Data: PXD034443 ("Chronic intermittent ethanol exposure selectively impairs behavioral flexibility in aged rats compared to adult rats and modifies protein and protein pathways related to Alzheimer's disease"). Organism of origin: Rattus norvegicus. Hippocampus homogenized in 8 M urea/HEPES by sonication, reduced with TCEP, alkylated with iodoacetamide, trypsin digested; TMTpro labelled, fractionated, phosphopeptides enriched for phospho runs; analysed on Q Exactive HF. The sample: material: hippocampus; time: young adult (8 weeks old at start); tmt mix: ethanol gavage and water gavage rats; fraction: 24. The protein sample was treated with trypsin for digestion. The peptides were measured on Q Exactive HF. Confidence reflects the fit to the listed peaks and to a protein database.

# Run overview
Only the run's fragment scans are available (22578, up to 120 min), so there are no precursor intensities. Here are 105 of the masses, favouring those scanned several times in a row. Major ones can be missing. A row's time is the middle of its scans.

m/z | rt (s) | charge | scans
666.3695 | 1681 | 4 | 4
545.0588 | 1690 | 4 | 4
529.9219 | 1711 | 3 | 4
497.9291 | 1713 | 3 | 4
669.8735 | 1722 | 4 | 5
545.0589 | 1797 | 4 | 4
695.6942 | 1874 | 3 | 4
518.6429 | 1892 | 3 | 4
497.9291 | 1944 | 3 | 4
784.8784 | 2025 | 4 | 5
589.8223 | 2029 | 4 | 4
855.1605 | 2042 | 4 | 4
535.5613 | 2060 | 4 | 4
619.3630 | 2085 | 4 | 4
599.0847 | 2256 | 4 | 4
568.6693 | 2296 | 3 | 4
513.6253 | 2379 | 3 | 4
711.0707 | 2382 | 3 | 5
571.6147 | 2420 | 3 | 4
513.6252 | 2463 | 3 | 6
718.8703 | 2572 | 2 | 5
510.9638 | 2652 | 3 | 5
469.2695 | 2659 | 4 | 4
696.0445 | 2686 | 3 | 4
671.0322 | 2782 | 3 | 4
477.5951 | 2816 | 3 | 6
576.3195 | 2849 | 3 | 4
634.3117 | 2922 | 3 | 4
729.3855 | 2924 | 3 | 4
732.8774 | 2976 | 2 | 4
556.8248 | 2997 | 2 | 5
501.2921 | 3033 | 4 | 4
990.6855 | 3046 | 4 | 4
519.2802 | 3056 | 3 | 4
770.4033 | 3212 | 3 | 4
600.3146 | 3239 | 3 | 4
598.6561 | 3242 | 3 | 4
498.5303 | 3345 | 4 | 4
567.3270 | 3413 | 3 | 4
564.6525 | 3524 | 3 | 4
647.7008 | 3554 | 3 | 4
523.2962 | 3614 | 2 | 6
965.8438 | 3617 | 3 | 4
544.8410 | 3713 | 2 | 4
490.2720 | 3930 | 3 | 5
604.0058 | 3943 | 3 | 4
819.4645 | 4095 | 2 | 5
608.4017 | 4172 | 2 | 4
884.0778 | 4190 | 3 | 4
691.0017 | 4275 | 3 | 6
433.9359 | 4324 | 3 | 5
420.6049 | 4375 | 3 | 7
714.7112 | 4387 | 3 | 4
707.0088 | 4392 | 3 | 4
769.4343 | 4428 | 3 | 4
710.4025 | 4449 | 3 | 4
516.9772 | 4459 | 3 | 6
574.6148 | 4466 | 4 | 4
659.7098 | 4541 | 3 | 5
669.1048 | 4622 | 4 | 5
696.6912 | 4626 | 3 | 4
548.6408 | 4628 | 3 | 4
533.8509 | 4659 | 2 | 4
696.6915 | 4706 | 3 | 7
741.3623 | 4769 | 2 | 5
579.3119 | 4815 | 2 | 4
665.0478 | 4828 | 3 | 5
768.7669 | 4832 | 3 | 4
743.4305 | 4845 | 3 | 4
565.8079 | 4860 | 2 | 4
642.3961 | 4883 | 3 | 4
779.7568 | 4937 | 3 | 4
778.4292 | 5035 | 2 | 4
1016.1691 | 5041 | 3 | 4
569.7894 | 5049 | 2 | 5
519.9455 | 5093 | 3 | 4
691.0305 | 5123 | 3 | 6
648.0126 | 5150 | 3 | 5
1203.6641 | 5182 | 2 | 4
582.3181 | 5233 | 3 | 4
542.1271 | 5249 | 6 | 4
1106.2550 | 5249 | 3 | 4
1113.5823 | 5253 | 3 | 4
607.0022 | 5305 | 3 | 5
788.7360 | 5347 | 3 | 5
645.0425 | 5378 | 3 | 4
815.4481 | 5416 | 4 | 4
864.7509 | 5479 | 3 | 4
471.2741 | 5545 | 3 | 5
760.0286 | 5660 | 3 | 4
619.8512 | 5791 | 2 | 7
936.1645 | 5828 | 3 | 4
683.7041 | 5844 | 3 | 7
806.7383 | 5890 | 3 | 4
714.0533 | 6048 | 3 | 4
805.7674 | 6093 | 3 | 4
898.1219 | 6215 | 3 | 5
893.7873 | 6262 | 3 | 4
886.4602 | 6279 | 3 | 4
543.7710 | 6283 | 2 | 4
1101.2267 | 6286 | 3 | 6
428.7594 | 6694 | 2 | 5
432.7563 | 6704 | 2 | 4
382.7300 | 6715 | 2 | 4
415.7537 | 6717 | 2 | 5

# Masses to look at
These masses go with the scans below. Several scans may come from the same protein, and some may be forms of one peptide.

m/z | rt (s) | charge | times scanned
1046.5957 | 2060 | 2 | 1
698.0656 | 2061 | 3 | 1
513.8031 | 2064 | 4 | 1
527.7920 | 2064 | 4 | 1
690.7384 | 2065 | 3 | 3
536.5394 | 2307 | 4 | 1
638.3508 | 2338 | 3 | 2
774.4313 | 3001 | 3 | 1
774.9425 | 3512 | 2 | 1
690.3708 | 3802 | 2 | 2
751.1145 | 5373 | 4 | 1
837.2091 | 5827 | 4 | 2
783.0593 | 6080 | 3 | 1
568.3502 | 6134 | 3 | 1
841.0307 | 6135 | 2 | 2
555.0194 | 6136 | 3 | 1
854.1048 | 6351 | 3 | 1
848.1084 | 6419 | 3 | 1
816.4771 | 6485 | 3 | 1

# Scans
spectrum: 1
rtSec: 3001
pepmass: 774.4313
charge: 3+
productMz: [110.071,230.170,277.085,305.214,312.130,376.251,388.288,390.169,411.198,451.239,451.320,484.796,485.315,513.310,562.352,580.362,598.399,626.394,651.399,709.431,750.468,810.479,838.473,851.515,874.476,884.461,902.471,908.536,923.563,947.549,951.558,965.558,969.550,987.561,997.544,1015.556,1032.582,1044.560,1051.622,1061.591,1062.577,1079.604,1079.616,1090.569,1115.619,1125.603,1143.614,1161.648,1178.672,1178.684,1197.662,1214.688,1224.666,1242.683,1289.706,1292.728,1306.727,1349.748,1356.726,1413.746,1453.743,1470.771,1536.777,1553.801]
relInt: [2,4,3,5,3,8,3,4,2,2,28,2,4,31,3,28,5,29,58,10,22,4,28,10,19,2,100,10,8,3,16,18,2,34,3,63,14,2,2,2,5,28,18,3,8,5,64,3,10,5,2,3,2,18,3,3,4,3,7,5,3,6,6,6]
Sequence: (+304.21)-AHLM(+15.99)EIQVNGGTVAEK(+304.21)
Confidence: very strong
From: Large ribosomal subunit protein uL3 (Rpl3, P21531)
Fragment assignments: y1 at 451.32, y2 at 580.36, y3 at 651.40, y4 at 750.47, y5 at 851.52, y6 at 908.54, y7 at 965.56, y8 at 1079.60, y9 at 1178.67, y10 at 1306.73, b1 at 376.25, b2 at 513.31, b3 at 626.39, b5 at 902.47, b6 at 1015.56, b7 at 1143.61, b8 at 1242.68, b9 at 1356.73, b10 at 1413.75, b11 at 1470.77, y2-H2O at 562.35, y7-H2O at 947.55, y8-H2O at 1061.59, y8-NH3 at 1062.58, y9-NH3 at 1161.65, y10-NH3 at 1289.71, b4-CH4SO at 709.43, b5-CH4SO at 838.47, b5-H2O at 884.46, b6-CH4SO at 951.56, b6-H2O at 997.54, b7-CH4SO at 1079.62, b7-H2O at 1125.60, b8-CH4SO at 1178.68, b8-H2O at 1224.67, b9-CH4SO at 1292.73, b10-CH4SO at 1349.75, b11-NH3 at 1453.74, b12-H2O at 1553.80, a2 at 485.32, a3 at 598.40, a5 at 874.48, a6 at 987.56, a7 at 1115.62, a8 at 1214.69, M(+15.99)E internal at 277.09, LM(+15.99)E internal at 390.17, immonium H at 110.07, cleaved tag at 305.21

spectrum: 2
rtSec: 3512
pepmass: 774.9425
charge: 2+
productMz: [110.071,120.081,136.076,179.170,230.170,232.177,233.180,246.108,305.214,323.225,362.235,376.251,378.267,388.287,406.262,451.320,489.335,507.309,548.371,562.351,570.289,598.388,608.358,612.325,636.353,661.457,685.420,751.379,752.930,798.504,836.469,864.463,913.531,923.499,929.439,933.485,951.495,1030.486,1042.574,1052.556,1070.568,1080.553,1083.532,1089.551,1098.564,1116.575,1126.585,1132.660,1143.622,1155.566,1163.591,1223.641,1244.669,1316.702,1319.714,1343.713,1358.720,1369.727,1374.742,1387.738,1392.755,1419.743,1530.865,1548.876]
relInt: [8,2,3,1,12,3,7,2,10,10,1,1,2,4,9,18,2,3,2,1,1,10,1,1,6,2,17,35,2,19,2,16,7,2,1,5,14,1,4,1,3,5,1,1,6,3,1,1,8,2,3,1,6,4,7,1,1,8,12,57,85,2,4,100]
Sequence: (+304.21)-TTEDLSFK(+304.21)
Confidence: very strong
From: Tyrosine-protein kinase Yes (Yes1, F1LM93)
Fragment assignments: y1 at 451.32, y2 at 598.39, y3 at 685.42, y4 at 798.50, y5 at 913.53, y6 at 1042.57, y7 at 1143.62, b1 at 406.26, b2 at 507.31, b3 at 636.35, b4 at 751.38, b5 at 864.46, b6 at 951.50, b7 at 1098.56, y7-NH3 at 1126.59, b6-H2O at 933.49, b7-H2O at 1080.55, a1 at 378.27, a3 at 608.36, a5 at 836.47, a6 at 923.50, a7 at 1070.57, precursor at 1548.88, immonium F at 120.08, cleaved tag at 305.21

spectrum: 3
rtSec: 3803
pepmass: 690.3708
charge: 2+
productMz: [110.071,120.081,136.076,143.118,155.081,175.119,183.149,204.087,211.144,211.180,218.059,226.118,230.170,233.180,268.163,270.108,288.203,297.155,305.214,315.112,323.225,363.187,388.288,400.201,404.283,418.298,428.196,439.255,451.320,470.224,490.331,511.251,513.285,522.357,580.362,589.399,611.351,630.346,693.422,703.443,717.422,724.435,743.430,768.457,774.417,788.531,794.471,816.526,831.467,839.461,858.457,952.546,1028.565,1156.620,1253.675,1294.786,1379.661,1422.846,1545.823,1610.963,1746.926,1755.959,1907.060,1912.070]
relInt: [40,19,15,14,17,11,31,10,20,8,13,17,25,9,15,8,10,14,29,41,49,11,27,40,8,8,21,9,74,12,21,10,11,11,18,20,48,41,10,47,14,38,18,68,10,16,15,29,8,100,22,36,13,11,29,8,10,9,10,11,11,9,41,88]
Sequence: C(+57.02)GPLIDLC(+57.02)K(+304.21)
Confidence: very strong
From: threonine--tRNA ligase (Tars3, A0A8I6AAW1)
Fragment assignments: y1 at 451.32, y2 at 611.35, y3 at 724.44, y4 at 839.46, y5 at 952.55, b2 at 218.06, b3 at 315.11, b4 at 428.20, a4 at 400.20, GPL internal at 268.16, PLID internal at 439.26, cleaved tag at 305.21

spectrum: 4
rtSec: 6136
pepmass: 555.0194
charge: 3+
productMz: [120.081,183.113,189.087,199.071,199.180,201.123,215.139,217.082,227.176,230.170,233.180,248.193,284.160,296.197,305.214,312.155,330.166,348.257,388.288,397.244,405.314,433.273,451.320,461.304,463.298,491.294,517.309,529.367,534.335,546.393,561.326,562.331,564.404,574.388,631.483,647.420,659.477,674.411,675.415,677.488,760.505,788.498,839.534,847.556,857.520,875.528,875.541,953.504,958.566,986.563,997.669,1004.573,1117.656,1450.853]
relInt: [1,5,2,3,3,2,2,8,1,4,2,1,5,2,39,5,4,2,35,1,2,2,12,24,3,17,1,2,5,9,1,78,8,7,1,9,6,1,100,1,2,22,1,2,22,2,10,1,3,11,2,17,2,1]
Sequence: unassigned

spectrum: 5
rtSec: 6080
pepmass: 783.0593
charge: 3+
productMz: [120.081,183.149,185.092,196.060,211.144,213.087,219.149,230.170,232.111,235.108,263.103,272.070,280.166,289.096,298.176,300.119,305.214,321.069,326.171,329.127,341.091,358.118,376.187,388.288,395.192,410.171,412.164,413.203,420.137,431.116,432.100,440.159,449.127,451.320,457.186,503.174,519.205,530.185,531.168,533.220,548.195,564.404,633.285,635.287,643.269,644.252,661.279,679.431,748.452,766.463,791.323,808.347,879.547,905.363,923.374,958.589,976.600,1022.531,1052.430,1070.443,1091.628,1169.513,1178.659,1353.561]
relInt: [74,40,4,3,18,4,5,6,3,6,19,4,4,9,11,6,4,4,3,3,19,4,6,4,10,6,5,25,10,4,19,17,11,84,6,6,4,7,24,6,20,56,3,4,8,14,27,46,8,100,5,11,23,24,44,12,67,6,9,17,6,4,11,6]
Sequence: QC(+57.02)C(+57.02)VLFDFVSDPLSDLK(+304.21)
Confidence: very strong
From: Serine/threonine-protein phosphatase 2A 56 kDa regulatory subunit (Ppp2r5d, A0A8I6A6K6)
Fragment assignments: y1 at 451.32, y2 at 564.40, y3 at 679.43, y4 at 766.46, y5 at 879.55, y6 at 976.60, y7 at 1091.63, y8 at 1178.66, b2 at 289.10, b3 at 449.13, b4 at 548.20, b5 at 661.28, b6 at 808.35, b7 at 923.37, b8 at 1070.44, b9 at 1169.51, y4-H2O at 748.45, y6-H2O at 958.59, b2-NH3 at 272.07, b3-H2O at 431.12, b3-NH3 at 432.10, b4-H2O at 530.19, b4-NH3 at 531.17, b5-H2O at 643.27, b5-NH3 at 644.25, b6-NH3 at 791.32, b7-H2O at 905.36, b8-H2O at 1052.43, b11-H2O at 1353.56, a5 at 633.29, PL-CO internal at 183.15, DP-CO internal at 185.09, PL internal at 211.14, DP internal at 213.09, FD-CO internal at 235.11, FD internal at 263.10, PLS-H2O internal at 280.17, PLS internal at 298.18, SDP internal at 300.12, C(+57.02)C(+57.02) internal at 321.07, DPL internal at 326.17, LFD internal at 376.19, FDF internal at 410.17, SDPL internal at 413.20, C(+57.02)C(+57.02)V internal at 420.14, C(+57.02)C(+57.02)VL internal at 533.22, immonium F at 120.08, cleaved tag at 305.21

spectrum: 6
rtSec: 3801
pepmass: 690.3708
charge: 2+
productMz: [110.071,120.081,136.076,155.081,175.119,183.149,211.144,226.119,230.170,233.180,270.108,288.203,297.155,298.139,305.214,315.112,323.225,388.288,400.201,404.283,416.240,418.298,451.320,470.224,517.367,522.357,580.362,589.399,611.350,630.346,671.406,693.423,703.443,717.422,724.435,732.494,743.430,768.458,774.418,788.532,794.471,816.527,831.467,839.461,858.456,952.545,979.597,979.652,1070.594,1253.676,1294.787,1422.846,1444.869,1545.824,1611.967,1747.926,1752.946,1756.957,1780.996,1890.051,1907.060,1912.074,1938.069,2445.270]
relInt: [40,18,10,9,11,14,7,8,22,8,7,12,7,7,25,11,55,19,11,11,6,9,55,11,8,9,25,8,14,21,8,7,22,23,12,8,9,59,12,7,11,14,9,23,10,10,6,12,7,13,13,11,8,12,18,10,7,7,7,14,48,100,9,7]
The same precursor as scan 3 and at about the same time. Recurring here: that scan's b3, y1, y2, y3, y4 and y5.
Sequence: C(+57.02)GPLIDLC(+57.02)K(+304.21)
Confidence: strong
From: threonine--tRNA ligase (Tars3, A0A8I6AAW1)
Fragment assignments: y1 at 451.32, y2 at 611.35, y3 at 724.44, y4 at 839.46, y5 at 952.55, b3 at 315.11, cleaved tag at 305.21

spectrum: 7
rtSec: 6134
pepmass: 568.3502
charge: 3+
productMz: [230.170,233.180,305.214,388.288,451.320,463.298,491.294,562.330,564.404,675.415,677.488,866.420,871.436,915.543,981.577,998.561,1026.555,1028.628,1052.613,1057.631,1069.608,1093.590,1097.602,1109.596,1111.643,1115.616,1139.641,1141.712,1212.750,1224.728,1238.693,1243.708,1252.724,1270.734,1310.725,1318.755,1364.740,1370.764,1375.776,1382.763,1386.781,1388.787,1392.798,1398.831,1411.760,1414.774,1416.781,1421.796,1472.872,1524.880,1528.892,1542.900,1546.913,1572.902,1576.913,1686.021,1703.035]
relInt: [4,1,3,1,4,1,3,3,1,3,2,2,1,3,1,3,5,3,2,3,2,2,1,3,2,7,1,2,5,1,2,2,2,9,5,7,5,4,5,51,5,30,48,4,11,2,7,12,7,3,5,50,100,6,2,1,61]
Sequence: (+304.21)-WAIISELLK(+304.21) and a sodium ion in place of a proton (+21.982 Da), position not fixed by the fragments
Confidence: weak
From: NADH-ubiquinone oxidoreductase chain 2 (ND2, Q5UAJ8), if the peptide is right
Fragment assignments: y1 at 451.32, y2 at 564.40, y3 at 677.49, y5 at 915.54, y6 at 1028.63, y7 at 1141.71, y8 at 1212.75, b1 at 491.29, b2 at 562.33, b3 at 675.42, b6 at 1026.56, b7 at 1139.64, b8 at 1252.72, a1 at 463.30, a6 at 998.56, a7 at 1111.64, a8 at 1224.73, precursor at 1703.04, cleaved tag at 305.21

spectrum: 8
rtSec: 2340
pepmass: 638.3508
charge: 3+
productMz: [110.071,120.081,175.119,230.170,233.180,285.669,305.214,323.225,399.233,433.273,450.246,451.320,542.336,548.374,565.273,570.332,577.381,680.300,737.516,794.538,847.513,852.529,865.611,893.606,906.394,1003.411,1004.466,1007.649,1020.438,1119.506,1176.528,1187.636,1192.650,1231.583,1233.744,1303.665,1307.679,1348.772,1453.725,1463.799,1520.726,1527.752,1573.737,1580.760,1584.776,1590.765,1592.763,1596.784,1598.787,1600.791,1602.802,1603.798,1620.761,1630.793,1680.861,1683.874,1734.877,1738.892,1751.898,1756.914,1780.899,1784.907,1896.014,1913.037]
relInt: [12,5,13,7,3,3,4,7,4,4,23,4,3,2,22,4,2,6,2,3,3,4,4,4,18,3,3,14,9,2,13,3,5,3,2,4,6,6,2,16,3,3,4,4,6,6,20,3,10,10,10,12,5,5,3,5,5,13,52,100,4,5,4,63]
Sequence: (+304.21)-K(+304.21)GVNPEDDFQR
Confidence: very strong
From: EBNA1 binding protein 2 (Ebna1bp2, M0RDZ0)
Fragment assignments: y1 at 175.12, y3 at 450.25, y4 at 565.27, y5 at 680.30, y7 at 906.39, y8 at 1020.44, y9 at 1119.51, y10 at 1176.53, b1 at 737.52, b2 at 794.54, b3 at 893.61, b4 at 1007.65, b6 at 1233.74, b7 at 1348.77, b8 at 1463.80, y8-NH3 at 1003.41, a3 at 865.61, precursor at 1913.04, immonium F at 120.08, cleaved tag at 305.21

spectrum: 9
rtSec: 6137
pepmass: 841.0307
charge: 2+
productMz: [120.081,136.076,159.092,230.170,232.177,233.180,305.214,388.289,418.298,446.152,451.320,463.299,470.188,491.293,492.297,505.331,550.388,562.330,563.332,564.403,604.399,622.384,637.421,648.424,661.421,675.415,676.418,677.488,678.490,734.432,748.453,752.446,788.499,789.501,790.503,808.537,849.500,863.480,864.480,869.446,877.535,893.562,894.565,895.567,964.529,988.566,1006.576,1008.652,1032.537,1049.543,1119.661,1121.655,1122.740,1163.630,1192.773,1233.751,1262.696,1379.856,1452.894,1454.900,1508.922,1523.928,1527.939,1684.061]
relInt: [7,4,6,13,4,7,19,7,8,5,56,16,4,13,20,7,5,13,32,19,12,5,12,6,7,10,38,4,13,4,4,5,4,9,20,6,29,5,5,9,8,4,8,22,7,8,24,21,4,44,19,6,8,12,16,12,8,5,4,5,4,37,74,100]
Sequence: (+304.21)-WAIISELLK(+304.21)
Confidence: very strong
From: NADH-ubiquinone oxidoreductase chain 2 (ND2, Q5UAJ8)
Fragment assignments: y1 at 451.32, y2 at 564.40, y3 at 677.49, y5 at 893.56, b1 at 491.29, b2 at 562.33, b3 at 675.42, b4 at 788.50, y4-NH3 at 789.50, a1 at 463.30, immonium W at 159.09, cleaved tag at 305.21

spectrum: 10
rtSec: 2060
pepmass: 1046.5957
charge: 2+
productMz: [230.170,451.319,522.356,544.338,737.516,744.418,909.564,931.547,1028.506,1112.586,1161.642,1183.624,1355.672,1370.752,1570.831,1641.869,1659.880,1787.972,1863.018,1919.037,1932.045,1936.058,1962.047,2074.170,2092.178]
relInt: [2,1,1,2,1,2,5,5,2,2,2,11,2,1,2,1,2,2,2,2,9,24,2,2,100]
Sequence: (+304.21)-K(+304.21)GDAPAAEAEAK(+304.21) with a sodium ion in place of a proton (+21.982 Da) (unlocalised)
Confidence: strong
From: Neuromodulin (Gap43, P07936)
Fragment assignments: y1 at 451.32, y2 at 522.36, y8 at 1112.59, y9 at 1183.62, y11 at 1355.67, b1 at 737.52, b3 at 909.56, b8 at 1370.75, b10 at 1570.83, b11 at 1641.87, precursor at 2092.18

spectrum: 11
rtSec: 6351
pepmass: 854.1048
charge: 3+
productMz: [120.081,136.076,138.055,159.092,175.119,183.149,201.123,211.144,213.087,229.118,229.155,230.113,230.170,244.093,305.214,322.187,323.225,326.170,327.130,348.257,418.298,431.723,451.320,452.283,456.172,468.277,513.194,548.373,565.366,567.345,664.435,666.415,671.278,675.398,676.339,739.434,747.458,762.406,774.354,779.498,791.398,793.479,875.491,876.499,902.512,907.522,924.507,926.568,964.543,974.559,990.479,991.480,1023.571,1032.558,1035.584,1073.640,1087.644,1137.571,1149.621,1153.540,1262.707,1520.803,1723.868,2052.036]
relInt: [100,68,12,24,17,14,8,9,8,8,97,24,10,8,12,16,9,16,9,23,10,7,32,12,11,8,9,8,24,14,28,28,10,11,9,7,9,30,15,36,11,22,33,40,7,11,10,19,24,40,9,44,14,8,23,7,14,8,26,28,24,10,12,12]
Sequence: (+304.21)-IESLEFLDEM(+15.99)ELLEQLMR as its M+2 isotope
Confidence: weak
From: Leucine carboxyl methyltransferase 1 (Lcmt1, Q6P4Z6), if the peptide is right
Fragment assignments: y1 at 175.12, y5 at 676.34, y7 at 902.51, b1 at 418.30, b4 at 747.46, b5 at 876.50, b6 at 1023.57, immonium F at 120.08, cleaved tag at 305.21

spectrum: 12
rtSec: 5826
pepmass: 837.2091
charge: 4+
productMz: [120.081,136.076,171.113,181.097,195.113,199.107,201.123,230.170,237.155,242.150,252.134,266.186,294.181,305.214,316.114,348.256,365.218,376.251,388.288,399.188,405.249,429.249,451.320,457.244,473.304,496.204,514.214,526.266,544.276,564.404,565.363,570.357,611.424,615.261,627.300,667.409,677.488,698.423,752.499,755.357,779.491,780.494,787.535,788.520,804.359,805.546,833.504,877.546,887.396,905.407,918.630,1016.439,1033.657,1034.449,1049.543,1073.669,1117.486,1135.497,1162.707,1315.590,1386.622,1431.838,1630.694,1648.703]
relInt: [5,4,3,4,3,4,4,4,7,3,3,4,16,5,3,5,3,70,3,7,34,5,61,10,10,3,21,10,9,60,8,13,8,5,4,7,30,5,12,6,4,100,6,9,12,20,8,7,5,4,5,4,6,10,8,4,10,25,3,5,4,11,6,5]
Sequence: (+304.21)-APPPLPPVYSMETETPTAEDIQLLK(+304.21)
Confidence: very strong
From: Serine/threonine-protein phosphatase 2A 56 kDa regulatory subunit (Ppp2r5d, A0A8I6A6K6)
Fragment assignments: y1 at 451.32, y2 at 564.40, y3 at 677.49, y4 at 805.55, y5 at 918.63, y6 at 1033.66, y7 at 1162.71, y10 at 1431.84, b1 at 376.25, b2 at 473.30, b3 at 570.36, b4 at 667.41, b5 at 780.49, b6 at 877.55, b8 at 1073.67, y4-H2O at 787.54, y4-NH3 at 788.52, a1 at 348.26, a5 at 752.50, TP-CO internal at 171.11, TP-H2O internal at 181.10, PP internal at 195.11, TP internal at 199.11, IQ internal at 242.15, PPV internal at 294.18, AED internal at 316.11, PTAE internal at 399.19, PPPL internal at 405.25, PPVY internal at 457.24, PTAED internal at 514.21, PPVYS internal at 544.28, PTAEDI internal at 627.30, immonium Y at 136.08, cleaved tag at 305.21

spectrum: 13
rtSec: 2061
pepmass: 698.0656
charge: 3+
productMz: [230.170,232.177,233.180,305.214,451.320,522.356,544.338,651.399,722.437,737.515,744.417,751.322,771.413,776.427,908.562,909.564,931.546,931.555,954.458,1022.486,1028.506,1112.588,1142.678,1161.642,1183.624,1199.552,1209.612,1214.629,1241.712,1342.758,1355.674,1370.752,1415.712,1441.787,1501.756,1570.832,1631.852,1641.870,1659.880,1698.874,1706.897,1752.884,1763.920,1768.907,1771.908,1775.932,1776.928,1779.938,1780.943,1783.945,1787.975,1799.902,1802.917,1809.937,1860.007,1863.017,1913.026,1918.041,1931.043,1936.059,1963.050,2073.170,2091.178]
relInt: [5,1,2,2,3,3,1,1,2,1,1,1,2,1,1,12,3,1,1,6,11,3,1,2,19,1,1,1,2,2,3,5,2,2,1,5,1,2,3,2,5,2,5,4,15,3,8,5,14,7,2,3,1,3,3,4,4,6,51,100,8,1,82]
Sequence: unidentified

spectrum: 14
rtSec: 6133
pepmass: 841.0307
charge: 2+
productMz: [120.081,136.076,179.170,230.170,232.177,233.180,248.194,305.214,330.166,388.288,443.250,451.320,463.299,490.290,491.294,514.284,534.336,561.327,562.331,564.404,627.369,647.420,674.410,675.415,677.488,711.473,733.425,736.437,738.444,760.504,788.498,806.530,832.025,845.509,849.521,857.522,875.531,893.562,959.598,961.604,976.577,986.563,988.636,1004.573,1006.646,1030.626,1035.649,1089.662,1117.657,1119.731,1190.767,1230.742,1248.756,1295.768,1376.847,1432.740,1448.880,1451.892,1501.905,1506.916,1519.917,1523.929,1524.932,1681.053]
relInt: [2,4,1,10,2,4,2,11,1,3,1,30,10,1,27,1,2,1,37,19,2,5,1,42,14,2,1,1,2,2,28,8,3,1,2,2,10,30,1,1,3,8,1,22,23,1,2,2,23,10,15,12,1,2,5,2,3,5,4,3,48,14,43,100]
Same precursor as scan 9 and at about the same time. Shared peaks include that scan's b1, b2, b3, b4, y1, y2, y3 and y5.
Sequence: (+304.21)-WAIISELLK(+304.21)
Confidence: very strong
From: NADH-ubiquinone oxidoreductase chain 2 (ND2, Q5UAJ8)
Fragment assignments: y1 at 451.32, y2 at 564.40, y3 at 677.49, y4 at 806.53, y5 at 893.56, y6 at 1006.65, y7 at 1119.73, y8 at 1190.77, b1 at 491.29, b2 at 562.33, b3 at 675.42, b4 at 788.50, b5 at 875.53, b6 at 1004.57, b7 at 1117.66, b8 at 1230.74, y6-H2O at 988.64, b5-H2O at 857.52, b6-H2O at 986.56, a1 at 463.30, a2 at 534.34, a3 at 647.42, a4 at 760.50, a6 at 976.58, a7 at 1089.66, precursor-H2O 2+ at 832.03, precursor at 1681.05, ISE internal at 330.17, IISE internal at 443.25, cleaved tag at 305.21

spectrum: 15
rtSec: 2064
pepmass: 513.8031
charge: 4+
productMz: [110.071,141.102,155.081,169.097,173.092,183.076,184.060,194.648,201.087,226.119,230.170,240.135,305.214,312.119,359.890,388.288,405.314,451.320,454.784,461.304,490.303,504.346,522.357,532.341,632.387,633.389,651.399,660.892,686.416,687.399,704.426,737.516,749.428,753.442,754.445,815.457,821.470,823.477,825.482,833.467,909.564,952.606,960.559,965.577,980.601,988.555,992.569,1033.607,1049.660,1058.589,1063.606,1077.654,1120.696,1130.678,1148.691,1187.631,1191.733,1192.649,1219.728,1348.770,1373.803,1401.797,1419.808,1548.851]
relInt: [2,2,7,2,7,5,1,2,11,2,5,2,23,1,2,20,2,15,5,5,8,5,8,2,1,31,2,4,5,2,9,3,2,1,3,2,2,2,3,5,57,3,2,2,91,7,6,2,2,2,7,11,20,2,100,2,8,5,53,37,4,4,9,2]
Against scan 10, the neutral mass is about 39.99 Da lighter. Shared peaks include scan 10's b1, b3, y1 and y2.
Sequence: (+304.21)-K(+304.21)GDAPAAEAE(-18.01)AK(+304.21)
Confidence: strong
From: Neuromodulin (Gap43, P07936)
Fragment assignments: y1 at 451.32, y2 at 522.36, y3 at 633.39, y4 at 704.43, y5 at 833.47, b1 at 737.52, b3 at 909.56, b4 at 980.60, b5 at 1077.65, b6 at 1148.69, b7 at 1219.73, b8 at 1348.77, b9 at 1419.81, y2-H2O at 504.35, y4-H2O at 686.42, y4-NH3 at 687.40, y5-H2O at 815.46, b6-H2O at 1130.68, b9-H2O at 1401.80, a4 at 952.61, a5 at 1049.66, a6 at 1120.70, a7 at 1191.73, AP-CO internal at 141.10, AE(-18.01)-CO internal at 155.08, AP internal at 169.10, AE-CO internal at 173.09, AE(-18.01) internal at 183.08, AE internal at 201.09, APA internal at 240.14, EAE(-18.01) internal at 312.12, cleaved tag at 305.21

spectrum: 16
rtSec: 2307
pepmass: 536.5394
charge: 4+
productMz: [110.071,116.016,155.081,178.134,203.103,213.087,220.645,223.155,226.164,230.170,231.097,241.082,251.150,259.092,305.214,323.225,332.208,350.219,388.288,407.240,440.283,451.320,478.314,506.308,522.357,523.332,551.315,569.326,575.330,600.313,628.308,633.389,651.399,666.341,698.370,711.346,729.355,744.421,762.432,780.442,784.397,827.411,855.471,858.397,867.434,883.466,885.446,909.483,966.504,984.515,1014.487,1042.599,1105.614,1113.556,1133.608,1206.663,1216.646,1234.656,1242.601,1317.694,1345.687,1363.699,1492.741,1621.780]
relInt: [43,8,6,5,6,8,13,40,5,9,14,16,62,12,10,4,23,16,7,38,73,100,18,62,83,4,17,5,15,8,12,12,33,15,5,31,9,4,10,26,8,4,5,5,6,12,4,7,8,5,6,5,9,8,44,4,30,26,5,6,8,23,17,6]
Sequence: (+304.21)-HLVGVC(+57.02)YTEEEAK(+304.21)
Confidence: very strong
From: Cytochrome c-1 (Cyc1, D3ZFQ8)
Fragment assignments: y1 at 451.32, y1 2+ at 226.16, y2 at 522.36, y3 at 651.40, y4 at 780.44, y5 at 909.48, b7 at 1133.61, b8 at 1234.66, b9 at 1363.70, b10 at 1492.74, b11 at 1621.78, y3-H2O at 633.39, y4-H2O at 762.43, b8-H2O at 1216.65, b9-H2O at 1345.69, a7 at 1105.61, a8 at 1206.66, TE-CO internal at 203.10, TE-H2O internal at 213.09, TE internal at 231.10, EE-H2O internal at 241.08, EE internal at 259.09, immonium H at 110.07, cleaved tag at 305.21

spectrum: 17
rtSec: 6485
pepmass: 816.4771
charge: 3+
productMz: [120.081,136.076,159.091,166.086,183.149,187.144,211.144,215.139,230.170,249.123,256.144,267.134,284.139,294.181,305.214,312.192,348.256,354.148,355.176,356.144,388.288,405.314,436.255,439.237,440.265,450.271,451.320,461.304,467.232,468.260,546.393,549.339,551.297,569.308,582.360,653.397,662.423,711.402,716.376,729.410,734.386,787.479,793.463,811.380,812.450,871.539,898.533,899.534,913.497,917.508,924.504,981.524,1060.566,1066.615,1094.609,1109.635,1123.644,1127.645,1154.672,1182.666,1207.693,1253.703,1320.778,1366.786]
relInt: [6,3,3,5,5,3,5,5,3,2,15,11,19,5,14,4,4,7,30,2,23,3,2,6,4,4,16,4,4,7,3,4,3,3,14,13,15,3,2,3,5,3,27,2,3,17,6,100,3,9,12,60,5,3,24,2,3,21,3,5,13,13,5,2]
Sequence: (+304.21)-MLLMMGLLLPLTYAMK(+304.21)
Confidence: very strong
From: Cytochrome c-1 (Cyc1, D3ZFQ8)
Fragment assignments: y1 at 451.32, y2 at 582.36, y3 at 653.40, y5 at 917.51, y7 at 1127.65, b1 at 436.26, b2 at 549.34, b3 at 662.42, b4 at 793.46, b5 at 924.50, b6 at 981.52, b7 at 1094.61, b8 at 1207.69, b9 at 1320.78, y7-H2O at 1109.64, a7 at 1066.62, PLT-H2O internal at 294.18, PLT internal at 312.19, immonium Y at 136.08, cleaved tag at 305.21

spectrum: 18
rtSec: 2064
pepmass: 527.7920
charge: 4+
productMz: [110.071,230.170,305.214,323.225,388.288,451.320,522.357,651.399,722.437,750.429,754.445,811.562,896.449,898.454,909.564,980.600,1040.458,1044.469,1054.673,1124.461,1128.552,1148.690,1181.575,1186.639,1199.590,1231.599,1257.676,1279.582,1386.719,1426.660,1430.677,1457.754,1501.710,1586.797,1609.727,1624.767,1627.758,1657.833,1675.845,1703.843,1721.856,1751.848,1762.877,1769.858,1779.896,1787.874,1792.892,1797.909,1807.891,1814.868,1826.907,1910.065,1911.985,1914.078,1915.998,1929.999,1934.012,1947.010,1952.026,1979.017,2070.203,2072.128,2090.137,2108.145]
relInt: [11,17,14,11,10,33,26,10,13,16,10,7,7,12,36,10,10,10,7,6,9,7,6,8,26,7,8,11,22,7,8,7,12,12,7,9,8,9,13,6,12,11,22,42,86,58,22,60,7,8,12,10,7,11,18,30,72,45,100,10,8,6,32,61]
Compared with scan 10, the neutral mass is about 15.96 Da heavier. The peaks in common include that scan's b3, y1 and y2. Shifted by that mass: that scan's b8 to 1386.72, b10 to 1586.80, b11 to 1657.83, y8 to 1128.55, y9 to 1199.59.
Sequence: (+304.21)-K(+304.21)GDAPAAEAEAK(+304.21) plus a calcium ion in place of two protons (+37.947 Da), site not determined
Confidence: strong
From: Neuromodulin (Gap43, P07936)
Fragment assignments: y1 at 451.32, y2 at 522.36, y3 at 651.40, y4 at 722.44, y8 at 1128.55, y9 at 1199.59, b3 at 909.56, b4 at 980.60, b6 at 1148.69, b8 at 1386.72, b9 at 1457.75, b10 at 1586.80, b11 at 1657.83, y9-H2O at 1181.58, precursor at 2108.15, cleaved tag at 305.21

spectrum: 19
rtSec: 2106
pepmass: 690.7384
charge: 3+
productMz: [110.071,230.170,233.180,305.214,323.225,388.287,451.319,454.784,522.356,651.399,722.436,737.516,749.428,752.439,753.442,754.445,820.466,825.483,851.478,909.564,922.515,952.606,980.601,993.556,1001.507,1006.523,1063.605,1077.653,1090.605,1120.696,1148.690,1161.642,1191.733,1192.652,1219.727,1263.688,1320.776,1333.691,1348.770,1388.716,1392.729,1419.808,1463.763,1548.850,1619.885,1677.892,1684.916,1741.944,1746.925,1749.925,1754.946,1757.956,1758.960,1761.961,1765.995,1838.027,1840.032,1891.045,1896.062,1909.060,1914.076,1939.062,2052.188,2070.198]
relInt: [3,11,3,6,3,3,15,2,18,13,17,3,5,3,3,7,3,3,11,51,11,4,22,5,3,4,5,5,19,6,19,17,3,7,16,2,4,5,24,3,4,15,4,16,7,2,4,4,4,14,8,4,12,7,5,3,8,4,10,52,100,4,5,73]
Compared with scan 15, this peptide measures about 18.01 Da heavier. Recurring here: that scan's b4, b5, b6, b7, b8, b9, y1 and y2. Moved by the same mass: scan 15's y3 to 651.40, y4 to 722.44, y5 to 851.48.
Sequence: (+304.21)-K(+304.21)GDAPAAEAEAK(+304.21)
Confidence: very strong
From: Neuromodulin (Gap43, P07936)
Fragment assignments: y1 at 451.32, y2 at 522.36, y3 at 651.40, y4 at 722.44, y5 at 851.48, y6 at 922.52, y7 at 993.56, y8 at 1090.61, y9 at 1161.64, y11 at 1333.69, b1 at 737.52, b3 at 909.56, b4 at 980.60, b5 at 1077.65, b6 at 1148.69, b7 at 1219.73, b8 at 1348.77, b9 at 1419.81, b10 at 1548.85, b11 at 1619.89, a4 at 952.61, a6 at 1120.70, a7 at 1191.73, a8 at 1320.78, precursor at 2070.20, cleaved tag at 305.21

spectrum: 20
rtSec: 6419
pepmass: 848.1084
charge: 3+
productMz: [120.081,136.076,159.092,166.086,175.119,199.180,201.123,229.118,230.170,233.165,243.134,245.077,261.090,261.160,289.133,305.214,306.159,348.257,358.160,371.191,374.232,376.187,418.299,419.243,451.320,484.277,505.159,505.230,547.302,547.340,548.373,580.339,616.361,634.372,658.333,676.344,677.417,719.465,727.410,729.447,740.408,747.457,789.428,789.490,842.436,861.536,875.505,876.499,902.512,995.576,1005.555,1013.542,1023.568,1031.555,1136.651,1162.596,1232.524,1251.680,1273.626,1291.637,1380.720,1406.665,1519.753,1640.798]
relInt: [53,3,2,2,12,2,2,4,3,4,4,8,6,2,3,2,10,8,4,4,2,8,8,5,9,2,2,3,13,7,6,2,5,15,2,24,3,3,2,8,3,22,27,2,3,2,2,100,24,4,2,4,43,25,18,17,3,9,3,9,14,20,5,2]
Sequence: (+304.21)-IESLEFLDEMELLEQLMR
Confidence: very strong
From: Leucine carboxyl methyltransferase 1 (Lcmt1, Q6P4Z6)
Fragment assignments: y1 at 175.12, y2 at 306.16, y3 at 419.24, y4 at 547.30, y5 at 676.34, y6 at 789.43, y7 at 902.51, y8 at 1031.56, y9 at 1162.60, y10 at 1291.64, y11 at 1406.67, y12 at 1519.75, b1 at 418.30, b2 at 547.34, b3 at 634.37, b4 at 747.46, b5 at 876.50, b6 at 1023.57, b7 at 1136.65, b8 at 1251.68, b9 at 1380.72, b11 at 1640.80, y2-NH3 at 289.13, y5-H2O at 658.33, y8-H2O at 1013.54, y10-H2O at 1273.63, b3-H2O at 616.36, b4-H2O at 729.45, b6-H2O at 1005.56, a4 at 719.47, a6 at 995.58, precursor-NH3 3+ at 842.44, SL internal at 201.12, LD internal at 229.12, FL-CO internal at 233.17, LE internal at 243.13, DE internal at 245.08, EM internal at 261.09, FL internal at 261.16, LDE internal at 358.16, LEQ internal at 371.19, FLD internal at 376.19, LLEQ internal at 484.28, DEME internal at 505.16, EFLD internal at 505.23, immonium F at 120.08, cleaved tag at 305.21

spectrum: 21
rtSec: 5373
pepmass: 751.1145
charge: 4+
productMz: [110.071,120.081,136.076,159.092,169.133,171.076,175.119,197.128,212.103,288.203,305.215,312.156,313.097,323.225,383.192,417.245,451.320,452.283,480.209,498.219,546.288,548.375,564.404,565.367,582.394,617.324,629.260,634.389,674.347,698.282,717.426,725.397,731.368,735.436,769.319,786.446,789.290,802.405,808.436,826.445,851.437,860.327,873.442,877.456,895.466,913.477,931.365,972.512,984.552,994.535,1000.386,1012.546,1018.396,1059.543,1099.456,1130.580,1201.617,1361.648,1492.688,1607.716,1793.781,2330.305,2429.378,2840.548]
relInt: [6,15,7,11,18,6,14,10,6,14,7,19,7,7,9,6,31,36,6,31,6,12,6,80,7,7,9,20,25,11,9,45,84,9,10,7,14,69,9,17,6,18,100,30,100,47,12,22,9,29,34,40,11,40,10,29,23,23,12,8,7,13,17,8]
Sequence: (+304.21)-FIC(+57.02)TSVPVDADMC(+57.02)AASVAAGGAEELR
Confidence: very strong
From: Neuronal pentraxin-1 (Nptx1, P47971)
Fragment assignments: y1 at 175.12, y2 at 288.20, y3 at 417.25, y4 at 546.29, y5 at 617.32, y6 at 674.35, y7 at 731.37, y8 at 802.41, y9 at 873.44, y10 at 972.51, y11 at 1059.54, y12 at 1130.58, y13 at 1201.62, y14 at 1361.65, y15 at 1492.69, y16 at 1607.72, y18 at 1793.78, b1 at 452.28, b2 at 565.37, b3 at 725.40, b4 at 826.45, b5 at 913.48, b6 at 1012.55, b4-H2O at 808.44, b5-H2O at 895.47, b6-H2O at 994.54, a6 at 984.55, VP-CO internal at 169.13, VP internal at 197.13, PVD internal at 312.16, PVDA internal at 383.19, PVDAD internal at 498.22, PVDADM internal at 629.26, immonium F at 120.08, cleaved tag at 305.22

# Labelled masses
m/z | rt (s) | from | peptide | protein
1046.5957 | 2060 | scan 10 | (+304.21)-K(+304.21)GDAPAAEAEAK(+304.21) with a sodium ion in place of a proton (+21.982 Da) (unlocalised) | Gap43
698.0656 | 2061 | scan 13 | unknown | -
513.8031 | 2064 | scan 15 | (+304.21)-K(+304.21)GDAPAAEAE(-18.01)AK(+304.21) | Gap43
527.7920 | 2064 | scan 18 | (+304.21)-K(+304.21)GDAPAAEAEAK(+304.21) + a calcium ion in place of two protons (+37.947 Da) (site open) | Gap43
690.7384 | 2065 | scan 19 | (+304.21)-K(+304.21)GDAPAAEAEAK(+304.21) | Gap43
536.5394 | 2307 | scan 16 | (+304.21)-HLVGVC(+57.02)YTEEEAK(+304.21) | Cyc1
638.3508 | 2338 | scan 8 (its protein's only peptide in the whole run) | (+304.21)-K(+304.21)GVNPEDDFQR | Ebna1bp2 (rests on one peptide)
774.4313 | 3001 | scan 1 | (+304.21)-AHLM(+15.99)EIQVNGGTVAEK(+304.21) | Rpl3
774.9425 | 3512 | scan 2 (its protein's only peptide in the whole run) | (+304.21)-TTEDLSFK(+304.21) | Yes1 (rests on one peptide)
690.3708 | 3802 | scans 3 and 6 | C(+57.02)GPLIDLC(+57.02)K(+304.21) | Tars3
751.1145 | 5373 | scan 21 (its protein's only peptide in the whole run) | (+304.21)-FIC(+57.02)TSVPVDADMC(+57.02)AASVAAGGAEELR | Nptx1 (rests on one peptide)
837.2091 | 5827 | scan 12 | (+304.21)-APPPLPPVYSMETETPTAEDIQLLK(+304.21) | Ppp2r5d
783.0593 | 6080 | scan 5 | QC(+57.02)C(+57.02)VLFDFVSDPLSDLK(+304.21) | Ppp2r5d
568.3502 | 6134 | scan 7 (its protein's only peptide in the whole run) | (+304.21)-WAIISELLK(+304.21), carrying a sodium ion in place of a proton (+21.982 Da) at an undetermined site (only a guess) | ND2, if the peptide is right (rests on one peptide)
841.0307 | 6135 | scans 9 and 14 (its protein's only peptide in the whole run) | (+304.21)-WAIISELLK(+304.21) | ND2 (rests on one peptide)
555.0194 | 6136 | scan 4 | unknown | -
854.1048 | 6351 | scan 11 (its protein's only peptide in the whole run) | (+304.21)-IESLEFLDEM(+15.99)ELLEQLMR as its M+2 isotope (uncertain) | Lcmt1, if the peptide is right (rests on one peptide)
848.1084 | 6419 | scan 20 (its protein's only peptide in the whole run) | (+304.21)-IESLEFLDEMELLEQLMR | Lcmt1 (rests on one peptide)
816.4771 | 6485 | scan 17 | (+304.21)-MLLMMGLLLPLTYAMK(+304.21) | Cyc1

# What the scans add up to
- Scans 5 and 12: 2 peptides of Serine/threonine-protein phosphatase 2A 56 kDa regulatory subunit (Ppp2r5d, A0A8I6A6K6). These scans cover residues 193-209 and 593-617 of its 671 residues.
- Scans 16 and 17: 2 peptides of Cytochrome c-1 (Cyc1, D3ZFQ8). These scans cover residues 135-147 and 293-308 of its 326 residues.